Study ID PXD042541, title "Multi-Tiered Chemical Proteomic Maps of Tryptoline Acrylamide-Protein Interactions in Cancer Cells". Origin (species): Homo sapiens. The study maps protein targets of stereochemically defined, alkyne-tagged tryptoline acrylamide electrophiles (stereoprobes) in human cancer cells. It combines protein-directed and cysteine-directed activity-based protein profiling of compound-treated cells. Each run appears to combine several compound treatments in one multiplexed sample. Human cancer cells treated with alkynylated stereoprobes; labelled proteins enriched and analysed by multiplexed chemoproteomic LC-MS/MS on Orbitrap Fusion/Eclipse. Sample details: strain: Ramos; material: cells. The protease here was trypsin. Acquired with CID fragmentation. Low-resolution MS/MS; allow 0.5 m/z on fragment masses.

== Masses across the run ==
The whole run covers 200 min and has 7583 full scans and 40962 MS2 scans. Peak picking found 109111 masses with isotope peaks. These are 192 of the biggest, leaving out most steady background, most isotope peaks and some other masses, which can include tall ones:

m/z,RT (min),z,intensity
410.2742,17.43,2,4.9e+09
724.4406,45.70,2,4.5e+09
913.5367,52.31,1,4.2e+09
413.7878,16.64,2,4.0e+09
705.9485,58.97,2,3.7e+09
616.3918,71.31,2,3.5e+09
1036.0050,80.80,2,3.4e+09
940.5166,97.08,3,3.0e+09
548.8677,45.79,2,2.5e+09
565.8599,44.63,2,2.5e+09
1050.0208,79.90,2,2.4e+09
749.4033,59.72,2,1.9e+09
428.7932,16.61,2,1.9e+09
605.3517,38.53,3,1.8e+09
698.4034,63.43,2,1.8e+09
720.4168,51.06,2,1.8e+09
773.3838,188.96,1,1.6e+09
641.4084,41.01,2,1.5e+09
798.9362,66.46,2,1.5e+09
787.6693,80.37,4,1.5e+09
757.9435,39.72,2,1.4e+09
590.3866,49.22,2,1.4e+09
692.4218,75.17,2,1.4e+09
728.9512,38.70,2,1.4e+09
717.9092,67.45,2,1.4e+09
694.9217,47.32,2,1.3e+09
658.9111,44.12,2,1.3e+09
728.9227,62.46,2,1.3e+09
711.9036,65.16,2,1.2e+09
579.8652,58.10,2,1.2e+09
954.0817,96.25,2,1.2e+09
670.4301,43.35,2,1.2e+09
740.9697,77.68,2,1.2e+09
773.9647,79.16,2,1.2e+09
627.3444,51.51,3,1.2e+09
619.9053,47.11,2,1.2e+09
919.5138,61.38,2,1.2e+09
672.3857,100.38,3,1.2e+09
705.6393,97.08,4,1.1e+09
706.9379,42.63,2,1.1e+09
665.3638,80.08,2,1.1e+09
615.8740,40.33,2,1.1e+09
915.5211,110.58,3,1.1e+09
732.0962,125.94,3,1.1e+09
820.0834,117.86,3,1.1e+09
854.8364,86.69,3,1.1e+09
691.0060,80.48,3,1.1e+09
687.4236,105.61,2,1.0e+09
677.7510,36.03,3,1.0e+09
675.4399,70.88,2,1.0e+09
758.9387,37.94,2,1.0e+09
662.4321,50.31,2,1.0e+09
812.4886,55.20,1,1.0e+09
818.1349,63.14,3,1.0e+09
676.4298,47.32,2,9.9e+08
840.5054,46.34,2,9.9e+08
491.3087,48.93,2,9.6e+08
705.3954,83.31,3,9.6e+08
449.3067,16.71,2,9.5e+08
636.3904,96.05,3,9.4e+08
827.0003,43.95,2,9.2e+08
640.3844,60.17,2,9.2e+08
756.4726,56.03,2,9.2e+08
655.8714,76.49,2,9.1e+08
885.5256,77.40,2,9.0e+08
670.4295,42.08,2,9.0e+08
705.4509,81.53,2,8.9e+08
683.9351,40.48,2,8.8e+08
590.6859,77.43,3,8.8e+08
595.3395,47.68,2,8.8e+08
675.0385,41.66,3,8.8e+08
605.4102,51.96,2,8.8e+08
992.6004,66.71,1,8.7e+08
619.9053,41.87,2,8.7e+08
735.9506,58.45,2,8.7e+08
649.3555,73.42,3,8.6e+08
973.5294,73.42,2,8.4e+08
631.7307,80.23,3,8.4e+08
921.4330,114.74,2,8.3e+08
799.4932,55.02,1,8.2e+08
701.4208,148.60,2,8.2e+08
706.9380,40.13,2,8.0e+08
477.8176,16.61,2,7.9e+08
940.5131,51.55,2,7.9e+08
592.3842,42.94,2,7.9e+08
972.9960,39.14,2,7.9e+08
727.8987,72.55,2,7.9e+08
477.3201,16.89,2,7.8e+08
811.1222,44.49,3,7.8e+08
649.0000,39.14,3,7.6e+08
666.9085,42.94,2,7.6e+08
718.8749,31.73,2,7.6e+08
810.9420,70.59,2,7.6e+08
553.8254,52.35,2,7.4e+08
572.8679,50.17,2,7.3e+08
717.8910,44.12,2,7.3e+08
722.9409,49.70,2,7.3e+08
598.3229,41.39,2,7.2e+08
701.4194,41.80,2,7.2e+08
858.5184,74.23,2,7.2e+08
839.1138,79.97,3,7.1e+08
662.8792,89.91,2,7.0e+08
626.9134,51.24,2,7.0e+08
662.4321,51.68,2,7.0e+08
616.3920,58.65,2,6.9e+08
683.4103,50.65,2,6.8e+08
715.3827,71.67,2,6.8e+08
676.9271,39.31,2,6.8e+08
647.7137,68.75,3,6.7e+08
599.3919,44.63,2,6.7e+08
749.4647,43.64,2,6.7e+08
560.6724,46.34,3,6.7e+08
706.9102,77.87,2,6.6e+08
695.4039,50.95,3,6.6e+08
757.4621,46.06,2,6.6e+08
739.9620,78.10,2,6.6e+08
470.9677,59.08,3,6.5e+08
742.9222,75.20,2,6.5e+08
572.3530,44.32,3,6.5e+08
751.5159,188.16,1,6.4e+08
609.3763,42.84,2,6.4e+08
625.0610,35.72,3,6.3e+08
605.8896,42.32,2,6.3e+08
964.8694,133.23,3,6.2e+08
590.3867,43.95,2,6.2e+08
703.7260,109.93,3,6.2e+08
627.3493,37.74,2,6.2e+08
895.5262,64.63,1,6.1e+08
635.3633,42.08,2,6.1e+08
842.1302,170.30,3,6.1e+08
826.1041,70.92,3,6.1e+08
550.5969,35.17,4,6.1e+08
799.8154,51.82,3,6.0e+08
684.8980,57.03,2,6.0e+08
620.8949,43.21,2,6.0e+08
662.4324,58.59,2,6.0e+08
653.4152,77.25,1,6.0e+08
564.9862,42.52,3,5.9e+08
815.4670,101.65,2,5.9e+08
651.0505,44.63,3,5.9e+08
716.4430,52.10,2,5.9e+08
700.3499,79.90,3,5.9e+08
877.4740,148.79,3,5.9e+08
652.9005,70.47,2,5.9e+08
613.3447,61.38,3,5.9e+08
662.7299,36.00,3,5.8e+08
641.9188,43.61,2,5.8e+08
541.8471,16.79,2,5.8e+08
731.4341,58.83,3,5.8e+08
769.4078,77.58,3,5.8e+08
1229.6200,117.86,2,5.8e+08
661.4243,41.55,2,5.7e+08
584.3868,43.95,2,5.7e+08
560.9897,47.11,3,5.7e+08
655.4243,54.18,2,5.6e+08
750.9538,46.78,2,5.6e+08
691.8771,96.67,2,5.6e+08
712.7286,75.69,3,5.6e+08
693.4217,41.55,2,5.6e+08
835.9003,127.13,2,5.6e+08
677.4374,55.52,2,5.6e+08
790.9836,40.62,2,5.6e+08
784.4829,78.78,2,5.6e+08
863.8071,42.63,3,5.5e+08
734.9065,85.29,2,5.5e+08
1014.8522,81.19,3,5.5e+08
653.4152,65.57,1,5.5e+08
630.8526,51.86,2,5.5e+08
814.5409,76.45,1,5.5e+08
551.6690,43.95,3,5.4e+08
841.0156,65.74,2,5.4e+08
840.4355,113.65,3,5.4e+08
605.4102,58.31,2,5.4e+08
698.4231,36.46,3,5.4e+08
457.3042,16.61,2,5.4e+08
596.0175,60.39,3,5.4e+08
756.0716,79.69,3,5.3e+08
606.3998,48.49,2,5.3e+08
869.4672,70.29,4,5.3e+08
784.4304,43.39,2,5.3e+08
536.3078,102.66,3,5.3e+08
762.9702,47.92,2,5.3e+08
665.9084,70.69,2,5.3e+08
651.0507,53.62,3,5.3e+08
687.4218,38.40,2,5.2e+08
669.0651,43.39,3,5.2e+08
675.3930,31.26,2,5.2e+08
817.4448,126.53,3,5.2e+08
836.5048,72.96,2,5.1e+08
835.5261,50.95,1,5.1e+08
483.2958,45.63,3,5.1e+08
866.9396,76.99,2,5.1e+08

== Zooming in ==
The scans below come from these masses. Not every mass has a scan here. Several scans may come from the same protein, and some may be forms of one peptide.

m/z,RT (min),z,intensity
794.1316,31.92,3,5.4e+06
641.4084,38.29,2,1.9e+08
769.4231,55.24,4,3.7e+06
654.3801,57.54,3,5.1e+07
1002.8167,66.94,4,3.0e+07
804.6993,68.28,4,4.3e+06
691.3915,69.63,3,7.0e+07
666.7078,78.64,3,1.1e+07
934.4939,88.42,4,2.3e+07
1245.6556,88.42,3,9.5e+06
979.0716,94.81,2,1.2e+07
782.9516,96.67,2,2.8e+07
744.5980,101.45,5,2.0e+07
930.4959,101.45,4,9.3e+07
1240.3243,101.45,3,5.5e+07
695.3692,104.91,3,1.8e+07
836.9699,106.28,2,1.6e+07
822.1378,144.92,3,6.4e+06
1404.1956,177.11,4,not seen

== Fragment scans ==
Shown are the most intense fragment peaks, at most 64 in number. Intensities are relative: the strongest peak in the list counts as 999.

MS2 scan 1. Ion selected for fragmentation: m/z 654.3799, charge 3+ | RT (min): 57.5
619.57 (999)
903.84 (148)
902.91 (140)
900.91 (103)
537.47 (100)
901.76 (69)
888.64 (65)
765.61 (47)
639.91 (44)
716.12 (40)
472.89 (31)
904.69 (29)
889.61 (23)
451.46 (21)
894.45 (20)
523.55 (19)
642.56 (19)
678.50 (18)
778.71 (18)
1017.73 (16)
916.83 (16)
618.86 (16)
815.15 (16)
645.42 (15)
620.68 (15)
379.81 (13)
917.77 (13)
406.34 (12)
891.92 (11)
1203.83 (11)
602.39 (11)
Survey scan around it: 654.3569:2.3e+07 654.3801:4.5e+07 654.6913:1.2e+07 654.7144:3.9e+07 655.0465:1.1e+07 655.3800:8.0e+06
Assigned peaks: y8 888.64, b6^2 472.89, b7^2 537.47, b10^2 716.12, b11^2 765.61, y8 iso1 889.61
What it could be:
1) [TMTpro]-TPVRGEEPIFVVTGR (99%)
Source protein: RNA-binding E3 ubiquitin-protein ligase MEX3C (MEX3C, Q5U5Q3)

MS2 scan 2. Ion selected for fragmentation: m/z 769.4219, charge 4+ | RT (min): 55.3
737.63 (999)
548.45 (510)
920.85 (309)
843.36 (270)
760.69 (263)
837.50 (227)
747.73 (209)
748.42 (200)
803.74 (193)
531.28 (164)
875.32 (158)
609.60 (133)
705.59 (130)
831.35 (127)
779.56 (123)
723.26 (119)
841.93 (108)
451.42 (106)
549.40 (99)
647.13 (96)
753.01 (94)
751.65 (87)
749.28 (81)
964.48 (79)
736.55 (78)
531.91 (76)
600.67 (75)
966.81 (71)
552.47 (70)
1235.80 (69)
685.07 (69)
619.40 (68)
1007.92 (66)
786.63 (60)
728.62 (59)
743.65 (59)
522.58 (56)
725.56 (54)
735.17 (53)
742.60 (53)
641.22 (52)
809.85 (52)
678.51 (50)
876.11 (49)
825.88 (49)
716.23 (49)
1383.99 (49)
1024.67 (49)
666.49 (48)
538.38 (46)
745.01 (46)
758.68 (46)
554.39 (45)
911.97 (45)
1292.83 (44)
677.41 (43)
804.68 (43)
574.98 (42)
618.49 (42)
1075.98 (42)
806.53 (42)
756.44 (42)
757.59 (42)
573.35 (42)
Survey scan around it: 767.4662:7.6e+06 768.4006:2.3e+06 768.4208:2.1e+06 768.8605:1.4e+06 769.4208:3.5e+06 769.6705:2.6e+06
Assigned peaks: y1 451.42, y2 548.45, y3 619.40, y4 747.73, y13^2 786.63, y16^2 920.85, y18^2 1007.92, b4 678.51, b5 779.56, b10 1235.80, b8^2 or y2-17 531.28, y2 iso1 549.40
What it could be:
1) [TMTpro]-GTSQTPNASSPGNPTALANGTVQAPK[TMTpro] (99%)
Source protein: Lysophospholipid acyltransferase LPCAT4 (LPCAT4, Q643R3)

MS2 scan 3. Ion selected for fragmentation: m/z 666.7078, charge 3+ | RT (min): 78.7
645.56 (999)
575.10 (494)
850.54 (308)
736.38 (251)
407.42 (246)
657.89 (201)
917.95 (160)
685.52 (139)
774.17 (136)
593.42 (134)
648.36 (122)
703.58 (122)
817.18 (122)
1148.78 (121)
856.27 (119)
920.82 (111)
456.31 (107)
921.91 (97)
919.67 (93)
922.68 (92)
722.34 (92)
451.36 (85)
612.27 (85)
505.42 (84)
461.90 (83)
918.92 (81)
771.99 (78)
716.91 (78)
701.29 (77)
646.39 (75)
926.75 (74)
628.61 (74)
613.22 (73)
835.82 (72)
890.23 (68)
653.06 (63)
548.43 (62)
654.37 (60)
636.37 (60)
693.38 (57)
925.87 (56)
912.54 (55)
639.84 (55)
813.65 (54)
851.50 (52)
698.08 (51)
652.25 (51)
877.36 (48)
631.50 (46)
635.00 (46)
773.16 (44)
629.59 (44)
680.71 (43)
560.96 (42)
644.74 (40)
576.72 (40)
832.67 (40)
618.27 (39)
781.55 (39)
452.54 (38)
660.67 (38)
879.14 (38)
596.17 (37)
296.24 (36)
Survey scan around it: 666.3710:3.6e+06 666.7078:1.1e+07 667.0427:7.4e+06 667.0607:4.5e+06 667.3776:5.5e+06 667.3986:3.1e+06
Assigned peaks: y4 456.31, y5 593.42, y6 722.34, y8^2 461.90, y10 1148.78, y10^2 575.10, y11^2 648.36, b2 505.42, b5 850.54, b11^2 771.99, b14^2 912.54, b4-18 685.52, a6 919.67, b4 or b10^2 703.58, b5 iso1 851.50
What it could be:
1) [TMTpro]-LSPTFPESIEHPLAR (99%)
Source protein: RNA-binding E3 ubiquitin-protein ligase MEX3C (MEX3C, Q5U5Q3)

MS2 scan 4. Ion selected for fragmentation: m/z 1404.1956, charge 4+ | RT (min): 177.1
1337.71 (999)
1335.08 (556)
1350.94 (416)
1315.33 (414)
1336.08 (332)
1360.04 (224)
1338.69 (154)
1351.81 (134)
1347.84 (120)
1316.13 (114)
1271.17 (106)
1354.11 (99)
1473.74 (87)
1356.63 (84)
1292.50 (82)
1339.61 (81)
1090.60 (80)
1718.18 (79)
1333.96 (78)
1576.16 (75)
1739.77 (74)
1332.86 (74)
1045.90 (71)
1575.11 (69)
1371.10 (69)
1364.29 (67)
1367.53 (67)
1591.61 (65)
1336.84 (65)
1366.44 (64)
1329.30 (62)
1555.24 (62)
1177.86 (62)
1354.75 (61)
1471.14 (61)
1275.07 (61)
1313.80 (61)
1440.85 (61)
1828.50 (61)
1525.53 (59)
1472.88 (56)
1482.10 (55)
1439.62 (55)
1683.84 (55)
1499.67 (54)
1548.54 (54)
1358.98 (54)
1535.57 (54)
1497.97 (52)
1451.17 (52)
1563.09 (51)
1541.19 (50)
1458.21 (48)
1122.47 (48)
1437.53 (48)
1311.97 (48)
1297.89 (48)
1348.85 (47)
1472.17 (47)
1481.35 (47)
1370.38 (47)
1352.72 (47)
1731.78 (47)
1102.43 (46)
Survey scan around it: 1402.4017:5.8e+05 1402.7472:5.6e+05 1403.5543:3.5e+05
Assigned peaks: none
What it could be: unidentified

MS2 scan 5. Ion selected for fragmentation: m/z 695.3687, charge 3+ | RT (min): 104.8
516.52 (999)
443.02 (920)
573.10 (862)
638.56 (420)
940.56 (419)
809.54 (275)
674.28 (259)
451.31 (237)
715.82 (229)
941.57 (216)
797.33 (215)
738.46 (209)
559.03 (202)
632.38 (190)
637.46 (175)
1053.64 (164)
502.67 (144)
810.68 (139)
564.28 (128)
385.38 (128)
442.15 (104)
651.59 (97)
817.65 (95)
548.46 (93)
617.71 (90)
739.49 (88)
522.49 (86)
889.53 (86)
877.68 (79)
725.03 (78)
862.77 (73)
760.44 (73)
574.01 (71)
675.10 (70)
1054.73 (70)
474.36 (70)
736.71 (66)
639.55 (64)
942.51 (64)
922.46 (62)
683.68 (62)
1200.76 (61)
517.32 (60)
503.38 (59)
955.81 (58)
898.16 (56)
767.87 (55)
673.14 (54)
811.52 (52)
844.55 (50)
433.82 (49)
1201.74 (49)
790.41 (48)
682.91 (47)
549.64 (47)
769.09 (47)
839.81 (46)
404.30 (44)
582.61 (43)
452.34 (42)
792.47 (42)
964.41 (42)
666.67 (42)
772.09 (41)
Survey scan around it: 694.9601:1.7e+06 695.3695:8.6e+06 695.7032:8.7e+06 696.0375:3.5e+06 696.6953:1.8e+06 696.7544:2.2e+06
Assigned peaks: y4 474.36, y5 637.46, y6 738.46, y7 809.54, y8 940.56, y9 1053.64, y10 1200.76, b1 404.30, b2 503.38, b3 632.38, b4^2 385.38, b5^2 443.02, b6^2 516.52, b7^2 573.10, b8^2 638.56, b9^2 674.28, b12^2 862.77, b13^2 898.16, b14^2 955.81, y7-17 792.47, y6 iso1 739.49, y7 iso1 810.68, y8 iso1 941.57, y9 iso1 1054.73, y10 iso1 1201.74
What it could be:
1) [TMTpro]-VVEHDFIMATYLADR (99%)
Source protein: ATP-binding cassette sub-family E member 1 (ABCE1, P61221)

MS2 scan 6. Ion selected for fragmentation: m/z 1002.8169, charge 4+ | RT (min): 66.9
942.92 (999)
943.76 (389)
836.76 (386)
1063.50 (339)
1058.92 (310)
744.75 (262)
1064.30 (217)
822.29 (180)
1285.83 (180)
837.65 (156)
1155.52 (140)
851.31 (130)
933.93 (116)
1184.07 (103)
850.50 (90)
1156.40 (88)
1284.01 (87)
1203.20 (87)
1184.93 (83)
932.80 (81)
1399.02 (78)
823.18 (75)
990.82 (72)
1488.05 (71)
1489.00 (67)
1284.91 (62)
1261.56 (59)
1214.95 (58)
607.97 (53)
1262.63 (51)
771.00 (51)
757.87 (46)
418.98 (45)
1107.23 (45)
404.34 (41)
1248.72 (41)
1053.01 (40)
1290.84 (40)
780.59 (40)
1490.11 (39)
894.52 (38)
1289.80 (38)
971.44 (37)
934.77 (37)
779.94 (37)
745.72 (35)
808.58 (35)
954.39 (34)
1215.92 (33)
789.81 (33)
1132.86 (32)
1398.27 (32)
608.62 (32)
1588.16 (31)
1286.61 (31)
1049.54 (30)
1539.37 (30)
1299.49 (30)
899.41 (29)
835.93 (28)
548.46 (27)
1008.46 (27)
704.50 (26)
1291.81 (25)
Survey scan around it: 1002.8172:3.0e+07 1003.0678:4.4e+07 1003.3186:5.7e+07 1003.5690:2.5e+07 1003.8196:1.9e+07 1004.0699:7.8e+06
Assigned peaks: y2 548.46, y6 990.82, y8 1132.86, y11 1488.05, y11^2 744.75, y19^2 1155.52, y20^2 1184.07, b1 404.34, b2 836.76, b2^2 418.98, b6 1214.95, b10^2 822.29, b11^2 850.50, b12^2 899.41, b19^2 1261.56, a7 1284.01, y15^2 or b13^2 942.92, b15^2 or y17^2 1063.50, b2 iso1 837.65, b6 iso1 1215.92, y11 iso1 1489.00
What it could be:
1) [TMTpro]-VK[TMTpro]PPPSPTTEGPSLQPDLAPEEAAGTQRPK[TMTpro] (99%)
Source protein: PALM2-AKAP2 fusion protein (PALM2AKAP2, Q9Y2D5)

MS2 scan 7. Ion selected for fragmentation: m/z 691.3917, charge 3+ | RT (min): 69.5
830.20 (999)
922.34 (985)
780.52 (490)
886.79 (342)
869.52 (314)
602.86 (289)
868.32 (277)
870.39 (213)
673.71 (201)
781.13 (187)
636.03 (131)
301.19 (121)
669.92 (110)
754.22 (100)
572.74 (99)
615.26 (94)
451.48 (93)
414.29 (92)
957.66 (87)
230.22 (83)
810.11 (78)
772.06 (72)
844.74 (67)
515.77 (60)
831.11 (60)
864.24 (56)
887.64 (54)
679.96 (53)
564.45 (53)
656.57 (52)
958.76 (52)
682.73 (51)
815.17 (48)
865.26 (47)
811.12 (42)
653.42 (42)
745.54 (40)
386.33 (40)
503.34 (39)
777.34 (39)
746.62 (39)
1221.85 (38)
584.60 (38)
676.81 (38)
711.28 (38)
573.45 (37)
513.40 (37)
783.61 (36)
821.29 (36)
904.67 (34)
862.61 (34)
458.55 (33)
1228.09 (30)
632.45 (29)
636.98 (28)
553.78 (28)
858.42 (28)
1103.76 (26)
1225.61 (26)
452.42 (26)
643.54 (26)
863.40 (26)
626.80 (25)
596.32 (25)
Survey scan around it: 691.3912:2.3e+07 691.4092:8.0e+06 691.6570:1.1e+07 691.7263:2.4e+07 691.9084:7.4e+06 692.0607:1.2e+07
Assigned peaks: y1 451.48, y2 564.45, y7^2 572.74, y10^2 780.52, y11^2 830.20, y12^2 886.79, y13^2 922.34, y13^3 615.26, b2 230.22, b3 301.19, b4 414.29, b5 513.40, b11^2 636.03, a4 386.33, y1 iso1 452.42
What it could be:
1) TQAIVC[Carbamidomethyl]QQLDLTHLK[TMTpro] (99%)
Source protein: ATP-binding cassette sub-family E member 1 (ABCE1, P61221)

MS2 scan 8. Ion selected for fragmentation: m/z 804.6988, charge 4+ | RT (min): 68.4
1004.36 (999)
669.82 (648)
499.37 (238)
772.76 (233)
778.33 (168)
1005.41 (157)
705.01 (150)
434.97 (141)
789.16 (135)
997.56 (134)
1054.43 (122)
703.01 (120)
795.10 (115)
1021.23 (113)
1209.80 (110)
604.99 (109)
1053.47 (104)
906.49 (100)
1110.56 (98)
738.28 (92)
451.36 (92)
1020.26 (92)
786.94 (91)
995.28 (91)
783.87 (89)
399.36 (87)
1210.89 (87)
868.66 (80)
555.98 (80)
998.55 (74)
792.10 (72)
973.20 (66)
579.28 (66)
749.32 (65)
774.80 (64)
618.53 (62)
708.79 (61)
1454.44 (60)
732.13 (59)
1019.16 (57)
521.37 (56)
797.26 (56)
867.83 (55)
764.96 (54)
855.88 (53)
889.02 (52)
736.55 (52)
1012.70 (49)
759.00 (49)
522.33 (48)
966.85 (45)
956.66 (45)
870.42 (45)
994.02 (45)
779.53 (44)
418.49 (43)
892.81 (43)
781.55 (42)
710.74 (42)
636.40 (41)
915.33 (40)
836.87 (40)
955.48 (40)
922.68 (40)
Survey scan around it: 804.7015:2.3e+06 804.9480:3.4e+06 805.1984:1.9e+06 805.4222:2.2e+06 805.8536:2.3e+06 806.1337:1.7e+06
Assigned peaks: y1 451.36, y7^2 705.01, y10^2 855.88, y11^2 906.49, y13^2 1004.36, y13^3 669.82, y14^2 1053.47, y14^3 703.01, y16^3 783.87, b4^2 399.36, b5 868.66, b5^2 434.97, b6 997.56, b6^2 499.37, b8 1209.80, b15^2 973.20, y13-18^2 995.28, b7 or y15^2 1110.56, b6 iso1 998.55, b8 iso1 1210.89
What it could be:
1) [TMTpro]-GC[Carbamidomethyl]FQAEIVPVTTTVHDDK[TMTpro]GTK[TMTpro] (99%)
Source protein: 3-ketoacyl-CoA thiolase, peroxisomal (ACAA1, P09110)

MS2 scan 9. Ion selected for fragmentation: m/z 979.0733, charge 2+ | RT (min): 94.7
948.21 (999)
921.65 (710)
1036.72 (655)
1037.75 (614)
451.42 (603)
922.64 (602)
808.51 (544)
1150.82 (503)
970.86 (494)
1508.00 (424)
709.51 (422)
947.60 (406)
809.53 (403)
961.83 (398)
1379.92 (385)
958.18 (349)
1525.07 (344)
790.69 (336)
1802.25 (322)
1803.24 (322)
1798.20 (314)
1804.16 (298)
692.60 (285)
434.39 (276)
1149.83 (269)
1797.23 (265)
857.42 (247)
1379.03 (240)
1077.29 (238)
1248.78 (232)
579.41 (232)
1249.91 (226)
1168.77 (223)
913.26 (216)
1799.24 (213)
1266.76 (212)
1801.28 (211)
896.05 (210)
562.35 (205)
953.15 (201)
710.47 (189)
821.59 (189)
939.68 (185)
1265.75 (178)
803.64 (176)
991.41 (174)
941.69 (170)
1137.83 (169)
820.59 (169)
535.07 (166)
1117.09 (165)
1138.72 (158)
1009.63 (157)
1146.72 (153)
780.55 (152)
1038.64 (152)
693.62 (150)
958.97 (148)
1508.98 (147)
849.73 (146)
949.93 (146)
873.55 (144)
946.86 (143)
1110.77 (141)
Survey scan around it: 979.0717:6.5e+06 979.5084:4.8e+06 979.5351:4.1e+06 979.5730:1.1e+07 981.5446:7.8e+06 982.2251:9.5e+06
Assigned peaks: y1 451.42, y2 579.41, y3 692.60, y4 820.59, y6 1036.72, y7 1149.83, b1 434.39, b3 709.51, b4 808.51, b5 921.65, b7 1137.83, b8 1265.75, y4-17 803.64, a4 780.55, y8 or b8-17 1248.78, y3 iso1 693.62, b3 iso1 710.47
What it could be:
1) [TMTpro]-EFQVISEQLQK[TMTpro] (99%)
Source protein: Vasculin (GPBP1, Q86WP2)

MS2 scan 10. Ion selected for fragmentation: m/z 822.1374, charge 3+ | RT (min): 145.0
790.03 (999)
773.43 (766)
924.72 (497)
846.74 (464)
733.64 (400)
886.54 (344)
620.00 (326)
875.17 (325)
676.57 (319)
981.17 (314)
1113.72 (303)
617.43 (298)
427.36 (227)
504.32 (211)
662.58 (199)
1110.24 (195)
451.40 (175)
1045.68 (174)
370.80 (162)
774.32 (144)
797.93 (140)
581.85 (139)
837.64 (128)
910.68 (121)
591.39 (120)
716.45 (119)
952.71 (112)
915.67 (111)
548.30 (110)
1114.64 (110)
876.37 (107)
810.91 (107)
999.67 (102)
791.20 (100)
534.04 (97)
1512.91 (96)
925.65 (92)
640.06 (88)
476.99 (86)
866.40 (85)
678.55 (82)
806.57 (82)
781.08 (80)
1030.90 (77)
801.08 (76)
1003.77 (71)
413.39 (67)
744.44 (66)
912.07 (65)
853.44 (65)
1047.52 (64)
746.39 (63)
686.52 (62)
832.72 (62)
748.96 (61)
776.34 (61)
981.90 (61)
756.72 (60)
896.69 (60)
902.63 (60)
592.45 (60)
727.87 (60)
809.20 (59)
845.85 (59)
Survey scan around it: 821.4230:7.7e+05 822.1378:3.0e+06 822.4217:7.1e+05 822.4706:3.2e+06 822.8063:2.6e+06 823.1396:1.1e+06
Assigned peaks: y4 504.32, y5 617.43, y6 716.45, y7 773.43, y8 886.54, y9 999.67, y10 1113.72, y14 1512.91, y15^2 806.57, b4^2 370.80, b5^2 427.36, b6 952.71, b6^2 476.99, b7^2 534.04, b8^2 591.39, b9^2 620.00, b10^2 676.57, b11^2 733.64, b12^2 790.03, b13^2 846.74, b14^2 875.17, b15^2 924.72, b16^2 981.17, b17^2 1045.68, b18^2 1110.24, y17-18^2 910.68, b12-18^2 781.08, b13-18^2 837.64, b15-18^2 915.67, y7 iso1 774.32, y10 iso1 1114.64
What it could be:
1) [TMTpro]-HGQLIVNDGINLLGVLEEAR (99%)
Source protein: BTB/POZ domain-containing protein KCTD9 (KCTD9, Q7L273)

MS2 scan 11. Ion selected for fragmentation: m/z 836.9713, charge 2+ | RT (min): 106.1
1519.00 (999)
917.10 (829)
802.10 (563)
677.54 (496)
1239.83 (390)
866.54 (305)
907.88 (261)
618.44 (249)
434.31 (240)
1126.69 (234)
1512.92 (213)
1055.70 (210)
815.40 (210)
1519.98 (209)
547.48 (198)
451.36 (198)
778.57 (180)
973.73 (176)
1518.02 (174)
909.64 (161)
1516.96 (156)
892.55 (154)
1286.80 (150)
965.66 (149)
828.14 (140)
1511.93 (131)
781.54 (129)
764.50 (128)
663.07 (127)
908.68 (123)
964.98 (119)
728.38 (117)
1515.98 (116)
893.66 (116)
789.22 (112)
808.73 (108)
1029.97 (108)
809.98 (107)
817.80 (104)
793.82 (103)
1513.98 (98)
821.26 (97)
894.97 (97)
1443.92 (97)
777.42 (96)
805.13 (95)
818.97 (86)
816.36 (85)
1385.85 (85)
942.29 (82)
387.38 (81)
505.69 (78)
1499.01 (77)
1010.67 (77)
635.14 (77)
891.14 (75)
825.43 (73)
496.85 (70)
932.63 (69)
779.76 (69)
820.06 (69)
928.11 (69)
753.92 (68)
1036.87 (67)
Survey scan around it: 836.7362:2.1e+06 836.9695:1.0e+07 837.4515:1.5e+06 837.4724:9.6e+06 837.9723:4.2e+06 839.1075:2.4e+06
Assigned peaks: y3 387.38, y6 764.50, y8 1055.70, y9 1126.69, y10 1239.83, b1 434.31, b2 547.48, b3 618.44, b4 781.54, b5 909.64, b6 1010.67, b8 1286.80, b9 1385.85, b10 1499.01, y7 or b5-17 892.55, prec-18^2 828.14
What it could be:
1) [TMTpro]-ELAYQTFEVLR (99%)
Source protein: Probable ATP-dependent RNA helicase DDX10 (DDX10, Q13206)

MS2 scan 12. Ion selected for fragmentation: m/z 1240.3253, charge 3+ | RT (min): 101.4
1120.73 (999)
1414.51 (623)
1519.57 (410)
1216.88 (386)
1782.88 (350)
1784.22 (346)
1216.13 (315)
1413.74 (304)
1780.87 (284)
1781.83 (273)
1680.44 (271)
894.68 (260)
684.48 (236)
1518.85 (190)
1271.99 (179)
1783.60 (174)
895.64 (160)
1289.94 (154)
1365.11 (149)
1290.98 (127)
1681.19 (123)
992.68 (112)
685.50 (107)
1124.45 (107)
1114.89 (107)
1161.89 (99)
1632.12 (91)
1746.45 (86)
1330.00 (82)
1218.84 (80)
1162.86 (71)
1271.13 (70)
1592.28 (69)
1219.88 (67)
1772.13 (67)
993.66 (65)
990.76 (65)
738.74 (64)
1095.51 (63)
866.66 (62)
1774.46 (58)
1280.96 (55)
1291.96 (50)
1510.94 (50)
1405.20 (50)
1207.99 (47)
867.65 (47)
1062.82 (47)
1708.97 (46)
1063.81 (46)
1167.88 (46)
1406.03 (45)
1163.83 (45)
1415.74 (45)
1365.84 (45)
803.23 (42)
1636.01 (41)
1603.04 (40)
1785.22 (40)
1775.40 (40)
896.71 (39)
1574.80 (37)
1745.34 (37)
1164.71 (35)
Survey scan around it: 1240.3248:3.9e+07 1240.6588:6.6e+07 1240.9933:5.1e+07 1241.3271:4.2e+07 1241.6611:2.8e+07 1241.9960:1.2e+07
Assigned peaks: y3 685.50, y6 992.68, y8 1218.84, y11^2 803.23, y22^2 1365.11, b4 684.48, b6 894.68, b8 1062.82, b9 1161.89, b10 1289.94, y17-18^2 1114.89, a6 866.66, b6 iso1 895.64, b9 iso1 1162.86, y8 iso1 1219.88, b10 iso1 1290.98
What it could be:
1) [TMTpro]-GPPQPLPAVQPSGPINMEETRPEGSYFSK[TMTpro] (90%)
Source protein: PALM2-AKAP2 fusion protein (PALM2AKAP2, Q9Y2D5)

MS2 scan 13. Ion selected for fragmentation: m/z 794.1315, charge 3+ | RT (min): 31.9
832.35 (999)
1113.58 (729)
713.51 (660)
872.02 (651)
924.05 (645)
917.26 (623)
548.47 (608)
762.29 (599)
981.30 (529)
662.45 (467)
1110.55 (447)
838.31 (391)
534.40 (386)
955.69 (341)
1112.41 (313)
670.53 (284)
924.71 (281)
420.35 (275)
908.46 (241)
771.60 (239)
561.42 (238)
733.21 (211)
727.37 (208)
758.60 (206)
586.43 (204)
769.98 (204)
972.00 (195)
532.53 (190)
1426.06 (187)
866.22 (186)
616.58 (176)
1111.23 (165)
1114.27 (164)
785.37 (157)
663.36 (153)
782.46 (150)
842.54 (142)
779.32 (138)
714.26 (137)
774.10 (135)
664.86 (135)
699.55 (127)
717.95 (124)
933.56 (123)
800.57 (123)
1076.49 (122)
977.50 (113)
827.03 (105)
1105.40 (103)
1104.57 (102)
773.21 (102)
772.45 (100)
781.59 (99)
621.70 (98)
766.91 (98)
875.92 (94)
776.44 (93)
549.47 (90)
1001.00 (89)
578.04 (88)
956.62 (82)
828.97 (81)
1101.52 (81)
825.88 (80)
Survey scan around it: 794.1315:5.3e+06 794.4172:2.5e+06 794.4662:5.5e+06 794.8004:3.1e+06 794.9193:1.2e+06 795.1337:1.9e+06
Assigned peaks: y2 548.47, y6^2 621.70, y7^2 664.86, y8 1426.06, y8^2 713.51, y9^2 769.98, y10^2 827.03, y11^2 875.92, y12^2 924.05, y12^3 616.58, y13^2 981.30, b1 420.35, b2 534.40, b5 842.54, b6 955.69, b12^2 917.26, b8-18^2 561.42, y2 iso1 549.47, b6 iso1 956.62
What it could be:
1) [TMTpro]-DNPPNIPSSSSK[TMTpro]PK[TMTpro] (99%)
Source protein: Mitochondrial inner membrane protein OXA1L (OXA1L, Q15070)

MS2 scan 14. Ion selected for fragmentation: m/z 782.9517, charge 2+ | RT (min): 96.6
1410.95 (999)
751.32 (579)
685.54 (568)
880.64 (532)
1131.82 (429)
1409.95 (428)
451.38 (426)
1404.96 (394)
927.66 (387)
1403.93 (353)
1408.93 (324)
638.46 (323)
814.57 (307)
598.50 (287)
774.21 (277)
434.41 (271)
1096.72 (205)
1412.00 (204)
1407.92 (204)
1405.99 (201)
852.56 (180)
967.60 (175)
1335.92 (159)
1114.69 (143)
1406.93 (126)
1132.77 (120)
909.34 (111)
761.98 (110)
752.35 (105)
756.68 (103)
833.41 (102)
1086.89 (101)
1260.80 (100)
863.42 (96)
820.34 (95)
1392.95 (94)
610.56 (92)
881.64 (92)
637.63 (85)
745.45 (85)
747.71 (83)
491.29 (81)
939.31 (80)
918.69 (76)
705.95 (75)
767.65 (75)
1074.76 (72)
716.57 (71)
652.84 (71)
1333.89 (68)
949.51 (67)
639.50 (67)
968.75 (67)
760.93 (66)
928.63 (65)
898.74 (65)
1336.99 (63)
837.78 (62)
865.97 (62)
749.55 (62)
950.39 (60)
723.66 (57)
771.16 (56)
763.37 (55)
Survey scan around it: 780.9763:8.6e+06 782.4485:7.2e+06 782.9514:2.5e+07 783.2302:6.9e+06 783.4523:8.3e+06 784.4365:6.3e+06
Assigned peaks: y1 451.38, y2 598.50, y3 685.54, y4 814.57, y5 927.66, y6 1074.76, y7 1131.82, b1 434.41, b2 491.29, b3 638.46, b5 880.64, b6 967.60, b7 1114.69, b6-18 949.51, b7-18 1096.72, a3 610.56, a5 852.56, prec-18^2 774.21, b3 iso1 639.50, b5 iso1 881.64, y5 iso1 928.63, b6 iso1 968.75, y7 iso1 1132.77
What it could be:
1) [TMTpro]-EGFLESFK[TMTpro] (99%)
Source protein: Mitochondrial inner membrane protein OXA1L (OXA1L, Q15070)

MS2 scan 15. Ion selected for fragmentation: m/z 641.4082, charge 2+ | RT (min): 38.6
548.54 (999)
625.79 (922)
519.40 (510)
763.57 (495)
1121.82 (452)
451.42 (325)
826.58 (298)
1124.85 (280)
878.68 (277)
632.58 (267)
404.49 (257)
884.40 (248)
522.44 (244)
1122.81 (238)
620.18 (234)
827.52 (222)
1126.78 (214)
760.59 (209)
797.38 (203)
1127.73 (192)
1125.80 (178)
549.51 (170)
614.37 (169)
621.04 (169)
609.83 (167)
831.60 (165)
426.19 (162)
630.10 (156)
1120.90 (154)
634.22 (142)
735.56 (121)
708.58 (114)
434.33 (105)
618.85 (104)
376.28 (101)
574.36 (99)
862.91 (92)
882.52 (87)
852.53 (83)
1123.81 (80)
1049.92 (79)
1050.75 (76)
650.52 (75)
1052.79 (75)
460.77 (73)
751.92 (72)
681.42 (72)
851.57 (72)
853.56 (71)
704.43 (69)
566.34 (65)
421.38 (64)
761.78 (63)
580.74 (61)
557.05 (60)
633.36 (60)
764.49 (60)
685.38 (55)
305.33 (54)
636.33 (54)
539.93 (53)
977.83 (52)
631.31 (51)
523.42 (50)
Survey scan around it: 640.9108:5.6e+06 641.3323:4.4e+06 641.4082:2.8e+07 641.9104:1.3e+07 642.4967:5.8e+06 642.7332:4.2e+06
Assigned peaks: y1 451.42, y2 522.44, y4 650.52, y5 763.57, b2 519.40, b5 760.59, b6 831.60, y1-17 434.33, b3-18 614.37, y2 iso1 523.42, b5 iso1 761.78, y5 iso1 764.49
What it could be:
1) [TMTpro]-DVLGAAK[TMTpro] (90%)
Source protein: Probable ATP-dependent RNA helicase DDX10 (DDX10, Q13206)

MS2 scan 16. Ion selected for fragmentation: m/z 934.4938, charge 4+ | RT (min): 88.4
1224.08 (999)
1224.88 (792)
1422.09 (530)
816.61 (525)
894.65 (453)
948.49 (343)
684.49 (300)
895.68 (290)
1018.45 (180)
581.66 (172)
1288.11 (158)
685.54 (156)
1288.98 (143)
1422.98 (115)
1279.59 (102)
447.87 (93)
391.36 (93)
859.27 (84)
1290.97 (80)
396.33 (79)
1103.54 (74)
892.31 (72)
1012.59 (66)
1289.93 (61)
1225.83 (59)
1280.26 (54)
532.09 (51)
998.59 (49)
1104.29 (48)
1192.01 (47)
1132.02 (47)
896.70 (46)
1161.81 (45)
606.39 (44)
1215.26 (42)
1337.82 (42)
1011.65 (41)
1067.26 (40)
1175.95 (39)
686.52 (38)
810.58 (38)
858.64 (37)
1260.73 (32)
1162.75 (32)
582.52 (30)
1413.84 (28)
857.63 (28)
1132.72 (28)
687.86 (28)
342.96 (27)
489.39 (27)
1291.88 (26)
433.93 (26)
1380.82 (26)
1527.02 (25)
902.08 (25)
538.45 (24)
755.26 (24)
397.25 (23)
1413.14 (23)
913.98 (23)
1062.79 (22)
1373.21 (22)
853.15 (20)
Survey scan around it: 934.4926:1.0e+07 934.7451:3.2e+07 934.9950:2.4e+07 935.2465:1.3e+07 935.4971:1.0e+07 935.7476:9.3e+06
Compared with scan 12, the neutral mass is about 15.99 Da heavier. Recurring here: scan 12's b4, b6, b8 and b9.
Assigned peaks: y19^2 1224.08, y20^2 1288.11, b4 684.49, b5^2 391.36, b6 894.65, b6^2 447.87, b8 1062.79, b9 1161.81, b9^2 581.66, y20-17^2 1279.59, b6 iso1 895.68, b9 iso1 1162.75
What it could be:
1) [TMTpro]-GPPQPLPAVQPSGPINM[Oxidation]EETRPEGSYFSK[TMTpro] (90%)
Source protein: PALM2-AKAP2 fusion protein (PALM2AKAP2, Q9Y2D5)

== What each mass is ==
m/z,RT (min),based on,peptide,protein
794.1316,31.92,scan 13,[TMTpro]-DNPPNIPSSSSK[TMTpro]PK[TMTpro],OXA1L
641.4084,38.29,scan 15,[TMTpro]-DVLGAAK[TMTpro],DDX10
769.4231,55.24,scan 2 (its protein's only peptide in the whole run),[TMTpro]-GTSQTPNASSPGNPTALANGTVQAPK[TMTpro],LPCAT4 (rests on one peptide)
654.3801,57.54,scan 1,[TMTpro]-TPVRGEEPIFVVTGR,MEX3C
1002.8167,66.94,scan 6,[TMTpro]-VK[TMTpro]PPPSPTTEGPSLQPDLAPEEAAGTQRPK[TMTpro],PALM2AKAP2
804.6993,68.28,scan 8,[TMTpro]-GC[Carbamidomethyl]FQAEIVPVTTTVHDDK[TMTpro]GTK[TMTpro],ACAA1
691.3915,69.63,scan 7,TQAIVC[Carbamidomethyl]QQLDLTHLK[TMTpro],ABCE1
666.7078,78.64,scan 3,[TMTpro]-LSPTFPESIEHPLAR,MEX3C
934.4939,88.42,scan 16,[TMTpro]-GPPQPLPAVQPSGPINM[Oxidation]EETRPEGSYFSK[TMTpro],PALM2AKAP2
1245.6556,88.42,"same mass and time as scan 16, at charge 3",[TMTpro]-GPPQPLPAVQPSGPINM[Oxidation]EETRPEGSYFSK[TMTpro],PALM2AKAP2
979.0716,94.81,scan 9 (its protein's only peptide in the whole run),[TMTpro]-EFQVISEQLQK[TMTpro],GPBP1 (rests on one peptide)
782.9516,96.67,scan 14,[TMTpro]-EGFLESFK[TMTpro],OXA1L
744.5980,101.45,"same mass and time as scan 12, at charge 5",[TMTpro]-GPPQPLPAVQPSGPINMEETRPEGSYFSK[TMTpro],PALM2AKAP2
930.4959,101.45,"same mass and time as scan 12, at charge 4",[TMTpro]-GPPQPLPAVQPSGPINMEETRPEGSYFSK[TMTpro],PALM2AKAP2
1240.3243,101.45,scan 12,[TMTpro]-GPPQPLPAVQPSGPINMEETRPEGSYFSK[TMTpro],PALM2AKAP2
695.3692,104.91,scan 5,[TMTpro]-VVEHDFIMATYLADR,ABCE1
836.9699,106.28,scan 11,[TMTpro]-ELAYQTFEVLR,DDX10
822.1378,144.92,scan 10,[TMTpro]-HGQLIVNDGINLLGVLEEAR,KCTD9
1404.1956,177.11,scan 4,unknown,-

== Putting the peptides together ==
- Scans 1 and 3: 2 peptides of RNA-binding E3 ubiquitin-protein ligase MEX3C (MEX3C, Q5U5Q3). These scans cover residues 268-282 and 544-558 of its 659 residues.
- Scans 5 and 7: 2 peptides of ATP-binding cassette sub-family E member 1 (ABCE1, P61221). These scans cover residues 196-210 and 517-531 of its 599 residues.
- Scans 6, 12 and 16: 2 peptides of PALM2-AKAP2 fusion protein (PALM2AKAP2, Q9Y2D5). These scans cover residues 886-914 and 1004-1033 of its 1103 residues.
- Scans 11 and 15: 2 peptides of Probable ATP-dependent RNA helicase DDX10 (DDX10, Q13206). These scans cover residues 108-114 and 152-162 of its 875 residues.
- Scans 13 and 14: 2 peptides of Mitochondrial inner membrane protein OXA1L (OXA1L, Q15070). These scans cover residues 359-366 and 412-425 of its 435 residues.